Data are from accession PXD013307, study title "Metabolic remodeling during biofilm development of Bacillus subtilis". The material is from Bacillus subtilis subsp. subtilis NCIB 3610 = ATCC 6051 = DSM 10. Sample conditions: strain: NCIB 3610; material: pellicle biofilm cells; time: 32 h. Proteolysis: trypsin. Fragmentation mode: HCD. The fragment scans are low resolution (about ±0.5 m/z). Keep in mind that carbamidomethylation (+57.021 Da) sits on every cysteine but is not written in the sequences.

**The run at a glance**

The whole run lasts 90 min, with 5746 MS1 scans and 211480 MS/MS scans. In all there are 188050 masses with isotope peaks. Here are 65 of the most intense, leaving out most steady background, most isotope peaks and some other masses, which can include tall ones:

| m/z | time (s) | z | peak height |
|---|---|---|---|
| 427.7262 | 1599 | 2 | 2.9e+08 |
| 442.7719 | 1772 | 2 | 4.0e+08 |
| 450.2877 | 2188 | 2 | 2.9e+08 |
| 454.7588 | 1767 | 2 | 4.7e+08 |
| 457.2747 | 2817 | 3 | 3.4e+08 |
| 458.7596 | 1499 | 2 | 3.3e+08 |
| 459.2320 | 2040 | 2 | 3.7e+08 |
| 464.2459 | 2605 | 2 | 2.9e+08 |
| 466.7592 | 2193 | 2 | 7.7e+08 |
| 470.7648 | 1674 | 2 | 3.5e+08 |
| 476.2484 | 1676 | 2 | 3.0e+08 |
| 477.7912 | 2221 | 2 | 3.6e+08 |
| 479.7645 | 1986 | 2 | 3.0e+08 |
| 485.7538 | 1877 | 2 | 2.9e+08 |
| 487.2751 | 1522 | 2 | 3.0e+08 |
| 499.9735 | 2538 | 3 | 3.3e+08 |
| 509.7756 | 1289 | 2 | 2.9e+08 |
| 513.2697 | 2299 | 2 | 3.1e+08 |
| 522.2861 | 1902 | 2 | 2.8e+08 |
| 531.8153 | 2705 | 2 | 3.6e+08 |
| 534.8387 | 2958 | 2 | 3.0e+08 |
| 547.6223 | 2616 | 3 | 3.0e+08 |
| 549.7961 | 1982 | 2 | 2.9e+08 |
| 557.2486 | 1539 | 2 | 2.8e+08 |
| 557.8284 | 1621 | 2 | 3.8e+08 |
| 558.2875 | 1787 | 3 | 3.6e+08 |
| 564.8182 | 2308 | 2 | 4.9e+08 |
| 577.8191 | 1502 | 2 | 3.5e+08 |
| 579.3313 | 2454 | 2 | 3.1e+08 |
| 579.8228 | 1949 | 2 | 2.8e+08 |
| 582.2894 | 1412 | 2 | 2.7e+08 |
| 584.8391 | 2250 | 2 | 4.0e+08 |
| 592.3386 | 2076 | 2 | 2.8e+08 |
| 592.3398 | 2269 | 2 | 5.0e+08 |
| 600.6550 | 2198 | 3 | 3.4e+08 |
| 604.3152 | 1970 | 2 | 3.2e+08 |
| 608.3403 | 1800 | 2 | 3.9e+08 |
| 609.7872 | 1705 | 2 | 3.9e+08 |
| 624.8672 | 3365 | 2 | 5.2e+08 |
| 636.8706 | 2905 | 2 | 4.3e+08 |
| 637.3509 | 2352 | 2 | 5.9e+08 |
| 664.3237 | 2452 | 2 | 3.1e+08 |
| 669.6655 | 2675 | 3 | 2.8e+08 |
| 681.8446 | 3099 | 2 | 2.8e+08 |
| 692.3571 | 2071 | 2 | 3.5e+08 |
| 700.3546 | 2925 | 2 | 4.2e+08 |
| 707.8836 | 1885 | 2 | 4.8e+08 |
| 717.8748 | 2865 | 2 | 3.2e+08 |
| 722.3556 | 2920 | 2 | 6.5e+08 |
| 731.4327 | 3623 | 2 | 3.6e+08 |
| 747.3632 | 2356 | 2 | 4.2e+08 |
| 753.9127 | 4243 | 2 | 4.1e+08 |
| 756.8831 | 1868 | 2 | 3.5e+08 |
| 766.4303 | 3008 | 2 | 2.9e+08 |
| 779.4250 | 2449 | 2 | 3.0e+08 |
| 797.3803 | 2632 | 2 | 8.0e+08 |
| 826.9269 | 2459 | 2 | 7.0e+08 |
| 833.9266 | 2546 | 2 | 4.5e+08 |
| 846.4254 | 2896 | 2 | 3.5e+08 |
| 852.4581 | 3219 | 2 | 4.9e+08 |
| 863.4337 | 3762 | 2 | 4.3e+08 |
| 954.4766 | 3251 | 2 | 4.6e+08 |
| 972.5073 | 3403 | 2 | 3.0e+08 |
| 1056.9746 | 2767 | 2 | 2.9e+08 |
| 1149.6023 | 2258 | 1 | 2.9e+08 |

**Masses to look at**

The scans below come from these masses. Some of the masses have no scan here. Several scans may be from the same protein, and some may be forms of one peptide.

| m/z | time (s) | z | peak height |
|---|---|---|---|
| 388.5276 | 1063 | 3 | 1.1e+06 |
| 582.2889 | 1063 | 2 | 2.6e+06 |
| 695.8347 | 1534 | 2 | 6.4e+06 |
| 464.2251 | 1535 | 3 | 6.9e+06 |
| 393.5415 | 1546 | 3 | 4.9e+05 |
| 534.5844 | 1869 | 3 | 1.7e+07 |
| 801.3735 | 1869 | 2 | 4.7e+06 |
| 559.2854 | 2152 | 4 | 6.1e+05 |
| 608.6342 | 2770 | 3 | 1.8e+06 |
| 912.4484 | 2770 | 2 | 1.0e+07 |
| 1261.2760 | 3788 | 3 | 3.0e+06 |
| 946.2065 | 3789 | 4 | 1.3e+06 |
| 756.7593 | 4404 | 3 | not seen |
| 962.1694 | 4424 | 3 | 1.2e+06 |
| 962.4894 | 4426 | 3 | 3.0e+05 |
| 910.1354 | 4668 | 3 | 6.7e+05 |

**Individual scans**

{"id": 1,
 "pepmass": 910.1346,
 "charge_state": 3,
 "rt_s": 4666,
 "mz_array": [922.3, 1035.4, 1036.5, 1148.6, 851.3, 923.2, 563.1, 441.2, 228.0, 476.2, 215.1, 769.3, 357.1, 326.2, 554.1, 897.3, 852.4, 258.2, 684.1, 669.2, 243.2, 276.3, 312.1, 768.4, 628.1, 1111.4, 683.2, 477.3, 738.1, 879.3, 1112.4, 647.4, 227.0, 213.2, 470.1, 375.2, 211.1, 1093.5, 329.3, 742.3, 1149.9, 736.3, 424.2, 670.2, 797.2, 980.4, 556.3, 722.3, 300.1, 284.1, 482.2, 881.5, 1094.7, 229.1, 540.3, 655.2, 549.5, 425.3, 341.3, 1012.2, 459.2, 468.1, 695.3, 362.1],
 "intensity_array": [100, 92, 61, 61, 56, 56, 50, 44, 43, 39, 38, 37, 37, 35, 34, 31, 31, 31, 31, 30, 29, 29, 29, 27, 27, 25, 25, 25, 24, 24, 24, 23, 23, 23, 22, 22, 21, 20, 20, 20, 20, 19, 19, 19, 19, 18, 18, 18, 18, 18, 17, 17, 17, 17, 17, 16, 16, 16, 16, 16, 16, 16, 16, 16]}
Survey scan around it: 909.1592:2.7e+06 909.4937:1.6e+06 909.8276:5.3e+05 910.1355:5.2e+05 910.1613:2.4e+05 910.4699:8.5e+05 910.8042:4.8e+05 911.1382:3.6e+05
Ranking:
* VDPIDDIETINLELILADMETVEK | 0.99
Peak assignments:
b2+ 215.1
a3+ 284.1
b3+ 312.1
y3+ 375.2
y4-NH3+ 459.2
y4+ 476.2
b5+ 540.3
b6+ 655.2
y6+ 736.3
b7+ 768.4
y7+ 851.3
y7+ M+1 852.4
b8+ 897.3
y8+ 922.3
y8+ M+1 923.2
y9+ 1035.4
y9+ M+1 1036.5
b10-H2O+ 1093.5
b10+ 1111.4
y10+ 1148.6

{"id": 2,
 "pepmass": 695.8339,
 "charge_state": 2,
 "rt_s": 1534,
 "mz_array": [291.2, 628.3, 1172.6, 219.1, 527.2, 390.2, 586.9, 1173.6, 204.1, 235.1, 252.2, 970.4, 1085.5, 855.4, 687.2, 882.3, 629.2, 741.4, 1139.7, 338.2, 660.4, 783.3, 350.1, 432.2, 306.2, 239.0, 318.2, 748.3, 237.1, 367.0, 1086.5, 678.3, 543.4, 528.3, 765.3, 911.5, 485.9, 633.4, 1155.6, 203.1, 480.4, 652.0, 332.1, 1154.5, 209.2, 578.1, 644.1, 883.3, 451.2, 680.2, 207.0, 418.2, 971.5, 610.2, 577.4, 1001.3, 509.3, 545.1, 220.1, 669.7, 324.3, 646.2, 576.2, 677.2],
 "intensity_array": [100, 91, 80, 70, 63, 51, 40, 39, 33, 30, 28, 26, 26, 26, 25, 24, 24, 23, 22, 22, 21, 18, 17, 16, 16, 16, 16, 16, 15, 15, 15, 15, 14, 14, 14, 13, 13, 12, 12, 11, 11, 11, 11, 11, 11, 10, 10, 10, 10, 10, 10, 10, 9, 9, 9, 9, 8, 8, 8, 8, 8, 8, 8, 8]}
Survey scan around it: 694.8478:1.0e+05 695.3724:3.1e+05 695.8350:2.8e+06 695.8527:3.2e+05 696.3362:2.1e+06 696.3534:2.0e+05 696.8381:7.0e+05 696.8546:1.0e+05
Ranking:
* AFSDDNITHVSGK | 0.99
Peak assignments:
y2+ 204.1
b2+ 219.1
y3+ 291.2
b3+ 306.2
y4+ 390.2
y9++ 485.9
y5-H2O+ 509.3
y5+ 527.2
y5+ M+1 528.3
y10++ 543.4
y11++ 586.9
y6+ 628.3
y6+ M+1 629.2
y12++ 660.4
y7+ 741.4
y8+ 855.4
y9+ 970.4
y9+ M+1 971.5
b9+ 1001.3
y10+ 1085.5
y10+ M+1 1086.5
y11+ 1172.6
y11+ M+1 1173.6

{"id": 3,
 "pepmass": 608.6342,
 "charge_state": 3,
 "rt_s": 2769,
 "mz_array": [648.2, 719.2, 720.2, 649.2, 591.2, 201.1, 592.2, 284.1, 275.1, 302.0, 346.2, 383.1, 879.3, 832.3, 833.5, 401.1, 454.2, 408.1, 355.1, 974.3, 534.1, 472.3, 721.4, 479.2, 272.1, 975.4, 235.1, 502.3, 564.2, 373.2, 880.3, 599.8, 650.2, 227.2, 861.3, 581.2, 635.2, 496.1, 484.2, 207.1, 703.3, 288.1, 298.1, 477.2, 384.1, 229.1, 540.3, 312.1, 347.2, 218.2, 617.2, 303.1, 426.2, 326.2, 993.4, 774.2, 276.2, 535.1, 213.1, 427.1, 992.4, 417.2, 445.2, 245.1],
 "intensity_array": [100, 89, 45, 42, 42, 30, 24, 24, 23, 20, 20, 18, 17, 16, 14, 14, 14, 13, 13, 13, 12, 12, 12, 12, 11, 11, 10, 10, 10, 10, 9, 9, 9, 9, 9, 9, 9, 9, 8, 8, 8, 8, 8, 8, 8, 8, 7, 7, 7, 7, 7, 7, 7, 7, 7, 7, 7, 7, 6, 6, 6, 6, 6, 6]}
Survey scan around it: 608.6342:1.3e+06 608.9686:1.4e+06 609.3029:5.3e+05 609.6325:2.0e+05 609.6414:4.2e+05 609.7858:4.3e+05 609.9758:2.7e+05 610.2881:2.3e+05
Ranking:
* AETVAYEDLLAGGGMAGAK | 0.99
Peak assignments:
y2+ 218.2
y3+ 275.1
b3+ 302.0
y4+ 346.2
b4-H2O+ 383.1
b4+ 401.1
b5-H2O+ 454.2
b5+ 472.3
y5+ 477.2
y6+ 534.1
y7+ 591.2
b6+ 635.2
y8+ 648.2
y8+ M+1 649.2
y15-H2O++ 703.3
y9+ 719.2
y9+ M+1 720.2
y10+ 832.3
b8-H2O+ 861.3
b8+ 879.3
b8+ M+1 880.3
b9-H2O+ 974.3
b9+ 992.4

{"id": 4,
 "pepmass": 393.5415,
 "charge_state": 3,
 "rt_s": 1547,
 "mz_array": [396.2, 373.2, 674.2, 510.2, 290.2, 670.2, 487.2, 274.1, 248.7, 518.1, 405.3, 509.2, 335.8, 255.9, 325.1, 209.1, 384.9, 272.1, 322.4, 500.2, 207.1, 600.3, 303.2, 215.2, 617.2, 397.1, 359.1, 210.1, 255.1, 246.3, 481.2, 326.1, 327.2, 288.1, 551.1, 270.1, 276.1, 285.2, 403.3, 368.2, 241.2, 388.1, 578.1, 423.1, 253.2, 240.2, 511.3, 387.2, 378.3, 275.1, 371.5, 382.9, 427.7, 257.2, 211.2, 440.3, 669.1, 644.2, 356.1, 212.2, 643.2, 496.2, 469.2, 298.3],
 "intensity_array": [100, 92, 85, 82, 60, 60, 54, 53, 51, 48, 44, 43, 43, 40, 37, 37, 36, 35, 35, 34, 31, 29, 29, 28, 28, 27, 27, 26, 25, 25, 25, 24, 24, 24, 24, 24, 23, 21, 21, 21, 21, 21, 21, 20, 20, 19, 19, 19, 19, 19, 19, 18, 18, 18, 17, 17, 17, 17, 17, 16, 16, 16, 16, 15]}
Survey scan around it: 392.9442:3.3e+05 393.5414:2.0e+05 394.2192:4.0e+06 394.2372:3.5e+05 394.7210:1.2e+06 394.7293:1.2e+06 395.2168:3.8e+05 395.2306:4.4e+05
Ranking:
* QVD(-18.01)AICHVVR | 0.85
Peak assignments:
b5++ 255.1
y2+ 274.1
b3+ 325.1
y5++ 335.8
y3-NH3+ 356.1
y3+ 373.2
b4+ 396.2
b4+ M+1 397.1
y7++ 427.7
b5+ 509.2
y4+ 510.2
y4+ M+1 511.3
y5+ 670.2

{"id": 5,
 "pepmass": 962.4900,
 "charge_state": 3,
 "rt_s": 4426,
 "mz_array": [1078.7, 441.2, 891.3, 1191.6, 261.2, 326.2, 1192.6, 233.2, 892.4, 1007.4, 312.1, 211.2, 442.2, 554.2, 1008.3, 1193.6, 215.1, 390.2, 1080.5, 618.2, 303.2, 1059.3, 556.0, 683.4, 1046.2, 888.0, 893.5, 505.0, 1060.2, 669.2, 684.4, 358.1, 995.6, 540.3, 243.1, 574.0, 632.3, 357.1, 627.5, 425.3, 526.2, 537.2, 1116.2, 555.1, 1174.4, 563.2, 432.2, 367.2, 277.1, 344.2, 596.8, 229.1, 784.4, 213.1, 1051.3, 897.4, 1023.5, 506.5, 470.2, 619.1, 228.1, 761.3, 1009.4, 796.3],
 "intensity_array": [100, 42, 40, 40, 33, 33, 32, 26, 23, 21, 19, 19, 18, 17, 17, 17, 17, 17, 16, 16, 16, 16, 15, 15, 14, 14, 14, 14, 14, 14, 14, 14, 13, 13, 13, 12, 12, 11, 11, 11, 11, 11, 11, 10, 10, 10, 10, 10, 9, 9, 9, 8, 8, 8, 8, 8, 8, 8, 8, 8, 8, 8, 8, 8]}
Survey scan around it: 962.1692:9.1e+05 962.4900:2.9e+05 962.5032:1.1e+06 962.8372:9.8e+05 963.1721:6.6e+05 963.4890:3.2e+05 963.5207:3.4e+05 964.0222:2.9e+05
Relative to scan 1, the neutral mass is about 157.07 Da heavier. Shared peaks include scan 1's b2+, b3+, b5+ and b8+.
Ranking:
* VDPIDDIETIN(+0.98)LELILADMETVEKR | 0.75
Peak assignments:
b2+ 215.1
y2+ 303.2
b3+ 312.1
b4+ 425.3
y3+ 432.2
b5+ 540.3
y5+ 632.3
y6+ 761.3
y15++ 888.0
y23+++ 891.3
b8+ 897.4
y8+ 1007.4
y9+ 1078.7
y19++ 1116.2
y10+ 1191.6
y10+ M+1 1192.6

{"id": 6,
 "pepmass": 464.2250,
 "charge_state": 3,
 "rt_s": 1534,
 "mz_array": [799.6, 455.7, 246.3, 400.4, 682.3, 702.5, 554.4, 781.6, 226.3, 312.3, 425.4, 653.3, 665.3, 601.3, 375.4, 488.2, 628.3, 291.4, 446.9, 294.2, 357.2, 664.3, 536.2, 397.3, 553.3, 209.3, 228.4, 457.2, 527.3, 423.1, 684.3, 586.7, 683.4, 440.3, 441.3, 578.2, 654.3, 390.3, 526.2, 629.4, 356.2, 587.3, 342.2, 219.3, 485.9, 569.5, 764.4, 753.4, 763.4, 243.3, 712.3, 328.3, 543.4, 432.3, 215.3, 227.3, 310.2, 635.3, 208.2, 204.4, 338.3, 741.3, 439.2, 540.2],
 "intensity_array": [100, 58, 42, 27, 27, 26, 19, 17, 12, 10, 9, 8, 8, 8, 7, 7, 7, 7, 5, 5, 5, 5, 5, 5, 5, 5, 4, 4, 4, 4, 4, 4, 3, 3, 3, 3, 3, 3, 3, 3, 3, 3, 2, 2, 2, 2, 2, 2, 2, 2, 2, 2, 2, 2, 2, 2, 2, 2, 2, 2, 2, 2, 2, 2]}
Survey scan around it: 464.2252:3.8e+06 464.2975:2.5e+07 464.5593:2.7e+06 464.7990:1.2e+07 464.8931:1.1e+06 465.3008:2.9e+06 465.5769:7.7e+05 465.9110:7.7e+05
Same neutral mass as scan 2, in a different charge state and at about the same time. The peaks in common include scan 2's b2+, y4+, y5+, y6+, y9++ and y10++.
Ranking:
* AFSDDNITHVSGK | 0.90
Peak assignments:
b2+ 219.3
y4+ 390.3
y9++ 485.9
y5+ 527.3
b5+ 536.2
y10++ 543.4
y6+ 628.3
y6+ M+1 629.4
b7+ 763.4

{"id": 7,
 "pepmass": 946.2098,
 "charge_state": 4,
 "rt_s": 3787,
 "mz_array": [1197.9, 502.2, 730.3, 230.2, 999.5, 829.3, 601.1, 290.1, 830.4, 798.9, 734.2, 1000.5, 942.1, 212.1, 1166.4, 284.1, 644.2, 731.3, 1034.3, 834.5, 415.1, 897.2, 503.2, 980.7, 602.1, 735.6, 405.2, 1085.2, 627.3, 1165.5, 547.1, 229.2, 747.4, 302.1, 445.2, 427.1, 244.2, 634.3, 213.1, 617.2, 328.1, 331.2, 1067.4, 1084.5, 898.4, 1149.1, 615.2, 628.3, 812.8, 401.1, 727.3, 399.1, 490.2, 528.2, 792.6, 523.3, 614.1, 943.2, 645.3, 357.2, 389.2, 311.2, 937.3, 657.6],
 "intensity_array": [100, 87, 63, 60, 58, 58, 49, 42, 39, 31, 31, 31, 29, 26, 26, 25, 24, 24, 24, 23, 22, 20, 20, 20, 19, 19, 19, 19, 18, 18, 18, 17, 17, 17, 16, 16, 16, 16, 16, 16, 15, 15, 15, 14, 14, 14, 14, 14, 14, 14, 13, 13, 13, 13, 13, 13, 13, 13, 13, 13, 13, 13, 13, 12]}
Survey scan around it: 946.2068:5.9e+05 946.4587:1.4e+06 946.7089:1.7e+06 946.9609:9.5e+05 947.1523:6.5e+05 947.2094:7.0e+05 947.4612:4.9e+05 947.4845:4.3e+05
Ranking:
* STLFNAITQAGAESANYPFCTIDPNVGIVEVPDDR | 0.90
Peak assignments:
b3-H2O+ 284.1
y2+ 290.1
b3+ 302.1
y3+ 405.2
y4+ 502.2
y4+ M+1 503.2
y5+ 601.1
y5+ M+1 602.1
b6+ 634.3
y6+ 730.3
y6+ M+1 731.3
b7+ 747.4
y7+ 829.3
y7+ M+1 830.4
y9+ 999.5
y9+ M+1 1000.5

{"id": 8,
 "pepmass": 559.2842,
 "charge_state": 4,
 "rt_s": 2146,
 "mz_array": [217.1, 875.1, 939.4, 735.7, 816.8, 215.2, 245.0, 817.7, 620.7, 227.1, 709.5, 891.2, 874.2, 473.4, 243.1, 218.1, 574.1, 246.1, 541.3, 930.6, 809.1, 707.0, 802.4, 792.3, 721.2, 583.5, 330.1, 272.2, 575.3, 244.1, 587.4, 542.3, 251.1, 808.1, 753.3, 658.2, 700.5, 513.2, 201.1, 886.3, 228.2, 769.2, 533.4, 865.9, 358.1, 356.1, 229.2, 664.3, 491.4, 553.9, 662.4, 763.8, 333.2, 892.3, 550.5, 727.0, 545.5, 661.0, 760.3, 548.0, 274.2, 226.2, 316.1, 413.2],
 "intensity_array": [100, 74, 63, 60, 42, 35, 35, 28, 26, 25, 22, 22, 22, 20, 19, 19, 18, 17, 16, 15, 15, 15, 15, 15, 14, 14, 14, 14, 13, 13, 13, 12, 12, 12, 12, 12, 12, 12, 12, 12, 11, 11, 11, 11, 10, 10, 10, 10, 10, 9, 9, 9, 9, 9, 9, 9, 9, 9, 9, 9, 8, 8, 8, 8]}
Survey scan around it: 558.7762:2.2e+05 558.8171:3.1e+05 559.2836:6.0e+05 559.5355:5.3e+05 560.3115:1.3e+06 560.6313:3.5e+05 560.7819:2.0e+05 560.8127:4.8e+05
Ranking:
* MIIEDYGGEVPRDRDELVK | 0.90
Peak assignments:
a2+ 217.1
b2+ 245.0
a3+ 330.1
b3+ 358.1
y12++ 707.0
y13++ 735.7
y14++ or b14++ 816.8
y16++ 939.4

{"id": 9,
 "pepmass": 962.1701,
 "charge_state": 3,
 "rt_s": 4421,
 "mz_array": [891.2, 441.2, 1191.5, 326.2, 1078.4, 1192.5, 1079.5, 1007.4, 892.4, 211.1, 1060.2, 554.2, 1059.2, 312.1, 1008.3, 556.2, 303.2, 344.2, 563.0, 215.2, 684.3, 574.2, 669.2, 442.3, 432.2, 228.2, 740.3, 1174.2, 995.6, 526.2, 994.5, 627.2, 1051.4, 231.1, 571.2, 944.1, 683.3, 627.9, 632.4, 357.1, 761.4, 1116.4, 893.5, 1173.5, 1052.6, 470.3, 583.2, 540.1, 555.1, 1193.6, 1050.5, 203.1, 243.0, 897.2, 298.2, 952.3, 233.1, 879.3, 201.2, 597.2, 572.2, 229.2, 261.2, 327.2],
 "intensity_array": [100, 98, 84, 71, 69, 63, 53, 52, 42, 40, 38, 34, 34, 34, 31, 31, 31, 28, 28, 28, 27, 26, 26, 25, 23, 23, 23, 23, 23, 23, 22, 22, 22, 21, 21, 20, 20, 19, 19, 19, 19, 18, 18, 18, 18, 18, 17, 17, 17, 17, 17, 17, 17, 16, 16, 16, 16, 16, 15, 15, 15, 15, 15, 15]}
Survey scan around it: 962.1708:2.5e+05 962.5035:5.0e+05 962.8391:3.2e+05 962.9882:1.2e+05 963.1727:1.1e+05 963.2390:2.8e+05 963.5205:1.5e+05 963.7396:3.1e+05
Compared with scan 1, the neutral mass is about 156.11 Da heavier. Recurring here: that scan's b2+, b3+ and b5+. Moved by the same mass: that scan's y4+ to 632.4 (y5+ here), y6+ to 892.4 (y7+ here), y7+ to 1007.4 (y8+ here), y8+ to 1078.4 (y9+ here), y9+ to 1191.5 (y10+ here).
Ranking:
* VDPIDDIETINLELILADMETVEKR | 0.99
Peak assignments:
b2+ 215.2
y2+ 303.2
b3+ 312.1
y3+ 432.2
b5+ 540.1
y14+++ 554.2
y5+ 632.4
y6+ 761.4
y23+++ 891.2
y7+ 892.4
y7+ M+1 893.5
y16++ 944.1
y17++ 994.5
y8+ 1007.4
y8+ M+1 1008.3
y18++ 1059.2
y9+ 1078.4
y9+ M+1 1079.5
y20++ or y10-H2O+ 1173.5
y10+ 1191.5
y10+ M+1 1192.5

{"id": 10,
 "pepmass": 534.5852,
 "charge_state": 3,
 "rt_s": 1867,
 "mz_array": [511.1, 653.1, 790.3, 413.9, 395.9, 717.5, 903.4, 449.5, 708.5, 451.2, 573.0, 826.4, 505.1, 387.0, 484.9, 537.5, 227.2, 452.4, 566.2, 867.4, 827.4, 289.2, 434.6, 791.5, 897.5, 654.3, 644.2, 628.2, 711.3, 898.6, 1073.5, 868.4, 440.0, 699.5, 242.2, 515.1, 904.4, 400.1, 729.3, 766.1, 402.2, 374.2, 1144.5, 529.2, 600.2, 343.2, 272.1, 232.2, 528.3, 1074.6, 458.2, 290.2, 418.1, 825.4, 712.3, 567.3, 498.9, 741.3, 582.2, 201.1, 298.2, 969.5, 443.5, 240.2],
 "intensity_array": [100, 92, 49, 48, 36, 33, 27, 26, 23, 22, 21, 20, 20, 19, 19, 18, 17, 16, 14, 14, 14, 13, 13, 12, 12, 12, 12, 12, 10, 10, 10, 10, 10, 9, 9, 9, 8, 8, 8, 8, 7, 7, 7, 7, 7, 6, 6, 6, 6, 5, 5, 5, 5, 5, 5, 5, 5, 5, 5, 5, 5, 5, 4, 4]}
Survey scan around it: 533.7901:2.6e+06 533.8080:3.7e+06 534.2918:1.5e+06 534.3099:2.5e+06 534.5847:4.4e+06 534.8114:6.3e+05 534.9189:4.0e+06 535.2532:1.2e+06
Ranking:
* APECAGIIHSDFER | 0.99
Peak assignments:
b3+ 298.2
y6++ 395.9
y3+ 451.2
b4+ 458.2
y13+++ or b5-H2O+ 511.1
b5+ 529.2
y9++ 537.5
y4+ 566.2
y10++ 573.0
y5+ or y11++ 653.1
y12-H2O++ 708.5
y12++ 717.5
y13++ 766.1
y6+ 790.3
y6+ M+1 791.5
y7+ 903.4
y7+ M+1 904.4
y9+ 1073.5
y9+ M+1 1074.6
y10+ 1144.5

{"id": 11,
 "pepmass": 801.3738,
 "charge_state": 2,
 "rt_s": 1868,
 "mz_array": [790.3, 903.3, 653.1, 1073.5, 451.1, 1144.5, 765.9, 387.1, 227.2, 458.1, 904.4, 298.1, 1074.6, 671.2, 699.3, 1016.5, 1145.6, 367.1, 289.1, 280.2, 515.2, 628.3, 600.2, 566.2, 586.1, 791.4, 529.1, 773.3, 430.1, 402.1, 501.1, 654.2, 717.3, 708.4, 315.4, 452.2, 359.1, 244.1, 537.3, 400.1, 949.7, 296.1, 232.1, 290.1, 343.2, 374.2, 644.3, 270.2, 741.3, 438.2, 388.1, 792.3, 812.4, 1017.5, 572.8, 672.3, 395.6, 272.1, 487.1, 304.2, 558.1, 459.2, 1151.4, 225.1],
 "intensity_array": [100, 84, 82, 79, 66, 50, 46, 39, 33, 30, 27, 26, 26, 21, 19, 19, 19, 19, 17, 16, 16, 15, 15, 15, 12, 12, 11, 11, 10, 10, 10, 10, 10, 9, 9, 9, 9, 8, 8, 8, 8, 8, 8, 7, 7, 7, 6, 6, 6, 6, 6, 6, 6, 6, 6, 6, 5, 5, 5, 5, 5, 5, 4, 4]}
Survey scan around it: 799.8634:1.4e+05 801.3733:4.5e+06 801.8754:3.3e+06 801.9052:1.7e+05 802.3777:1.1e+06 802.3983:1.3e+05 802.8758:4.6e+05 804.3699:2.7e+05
Same neutral mass as scan 10, at another charge and at about the same time. Recurring here: scan 10's y6+, y7+, y9+, y9++, y10+, y10++, y12++ and y13++.
Ranking:
* APECAGIIHSDFER | 0.99
Peak assignments:
a3+ 270.2
b3-H2O+ 280.2
b3+ 298.1
y2+ 304.2
a4+ 430.1
y3+ 451.1
y3+ M+1 452.2
b4+ 458.1
b4+ M+1 459.2
a5+ 501.1
b5+ 529.1
y9++ 537.3
a6+ 558.1
y4+ 566.2
y10++ 572.8
b6+ 586.1
y5+ or y11++ 653.1
b7+ 699.3
y12-H2O++ 708.4
y12++ 717.3
y13++ 765.9
y6-NH3+ 773.3
y6+ 790.3
y6+ M+1 791.4
b8+ 812.4
y7+ 903.3
y7+ M+1 904.4
y8+ 1016.5
y8+ M+1 1017.5
y9+ 1073.5
y9+ M+1 1074.6
y10+ 1144.5
y10+ M+1 1145.6
b11+ 1151.4

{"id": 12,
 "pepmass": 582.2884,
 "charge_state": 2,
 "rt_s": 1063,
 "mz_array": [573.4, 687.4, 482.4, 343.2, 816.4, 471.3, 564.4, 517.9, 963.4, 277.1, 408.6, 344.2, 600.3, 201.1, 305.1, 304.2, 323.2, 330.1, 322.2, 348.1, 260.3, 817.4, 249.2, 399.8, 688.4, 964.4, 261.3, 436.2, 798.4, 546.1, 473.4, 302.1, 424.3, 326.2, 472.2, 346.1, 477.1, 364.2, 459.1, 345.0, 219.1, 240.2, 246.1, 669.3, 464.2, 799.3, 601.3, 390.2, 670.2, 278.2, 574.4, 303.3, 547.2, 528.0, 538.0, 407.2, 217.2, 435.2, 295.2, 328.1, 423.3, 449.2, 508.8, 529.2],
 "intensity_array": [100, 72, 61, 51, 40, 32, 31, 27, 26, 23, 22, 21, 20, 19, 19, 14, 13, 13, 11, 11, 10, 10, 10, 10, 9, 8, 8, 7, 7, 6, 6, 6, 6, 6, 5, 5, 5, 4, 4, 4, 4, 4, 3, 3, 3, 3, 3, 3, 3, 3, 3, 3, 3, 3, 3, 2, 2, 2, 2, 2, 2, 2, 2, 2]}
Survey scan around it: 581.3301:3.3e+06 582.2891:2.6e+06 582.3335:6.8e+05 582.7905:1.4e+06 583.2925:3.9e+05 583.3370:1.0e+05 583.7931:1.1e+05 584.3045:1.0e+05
Ranking:
* EAFESEKPAR | 0.99
Peak assignments:
b2+ 201.1
y2+ 246.1
y3-NH3+ 326.2
b3-H2O+ 330.1
y3+ 343.2
b3+ 348.1
y7-H2O++ 399.8
y7++ 408.6
a4+ 449.2
b4-H2O+ 459.1
y4+ 471.3
y4+ M+1 472.2
b4+ 477.1
y8++ 482.4
y9++ 517.9
b5-H2O+ 546.1
b5-H2O+ M+1 547.2
prec-H2O++ 573.4
y5+ 600.3
y5+ M+1 601.3
y6-H2O+ 669.3
y6+ 687.4
y6+ M+1 688.4
y7-H2O+ 798.4
y7-H2O+ M+1 799.3
y7+ 816.4
y7+ M+1 817.4
y8+ 963.4
y8+ M+1 964.4

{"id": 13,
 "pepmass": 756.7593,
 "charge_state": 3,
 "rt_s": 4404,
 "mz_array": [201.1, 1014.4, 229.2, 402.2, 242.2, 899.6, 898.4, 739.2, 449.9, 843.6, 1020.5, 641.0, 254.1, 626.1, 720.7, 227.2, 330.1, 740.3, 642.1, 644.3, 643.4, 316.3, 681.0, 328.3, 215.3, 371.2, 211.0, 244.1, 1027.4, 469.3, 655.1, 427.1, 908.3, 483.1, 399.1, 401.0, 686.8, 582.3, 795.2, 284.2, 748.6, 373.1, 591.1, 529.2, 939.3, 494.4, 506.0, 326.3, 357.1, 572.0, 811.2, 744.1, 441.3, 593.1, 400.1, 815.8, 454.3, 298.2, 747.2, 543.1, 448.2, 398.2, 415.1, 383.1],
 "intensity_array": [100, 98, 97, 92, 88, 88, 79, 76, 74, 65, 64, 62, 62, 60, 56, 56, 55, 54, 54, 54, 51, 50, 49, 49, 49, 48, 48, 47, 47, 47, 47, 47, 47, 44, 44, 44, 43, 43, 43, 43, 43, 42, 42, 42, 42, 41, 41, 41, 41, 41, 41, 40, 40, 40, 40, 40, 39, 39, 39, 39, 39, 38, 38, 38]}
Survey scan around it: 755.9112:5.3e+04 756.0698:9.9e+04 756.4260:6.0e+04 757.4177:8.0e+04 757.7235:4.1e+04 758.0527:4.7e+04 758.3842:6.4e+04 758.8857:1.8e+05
Ranking: no peptide assigned

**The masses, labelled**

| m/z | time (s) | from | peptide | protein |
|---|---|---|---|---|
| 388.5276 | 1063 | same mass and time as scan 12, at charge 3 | EAFESEKPAR | ychF |
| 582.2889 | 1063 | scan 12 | EAFESEKPAR | ychF |
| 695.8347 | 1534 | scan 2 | AFSDDNITHVSGK | ychF |
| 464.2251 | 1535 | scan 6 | AFSDDNITHVSGK | ychF |
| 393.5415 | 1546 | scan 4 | QVD(-18.01)AICHVVR | ychF |
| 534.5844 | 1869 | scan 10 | APECAGIIHSDFER | ychF |
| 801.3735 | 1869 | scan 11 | APECAGIIHSDFER | ychF |
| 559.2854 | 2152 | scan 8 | MIIEDYGGEVPRDRDELVK | nth |
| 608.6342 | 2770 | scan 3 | AETVAYEDLLAGGGMAGAK | ychF |
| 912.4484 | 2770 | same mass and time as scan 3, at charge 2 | AETVAYEDLLAGGGMAGAK | ychF |
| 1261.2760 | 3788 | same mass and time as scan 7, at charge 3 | STLFNAITQAGAESANYPFCTIDPNVGIVEVPDDR | ychF |
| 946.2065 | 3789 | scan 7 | STLFNAITQAGAESANYPFCTIDPNVGIVEVPDDR | ychF |
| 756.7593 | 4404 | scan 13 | unknown | - |
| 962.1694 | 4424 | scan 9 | VDPIDDIETINLELILADMETVEKR | ychF |
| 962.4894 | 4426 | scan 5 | VDPIDDIETIN(+0.98)LELILADMETVEKR (uncertain) | ychF, if the peptide is right |
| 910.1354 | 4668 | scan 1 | VDPIDDIETINLELILADMETVEK | ychF |

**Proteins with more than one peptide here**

- Scans 1, 2, 3, 4, 6, 7, 9, 10, 11 and 12: 8 peptides of Ribosome-binding ATPase YchF (ychF, P37518). These scans cover residues 16-50, 96-143, 170-179, 304-317 and 322-340 of its 366 residues. Scan 5 may belong here too.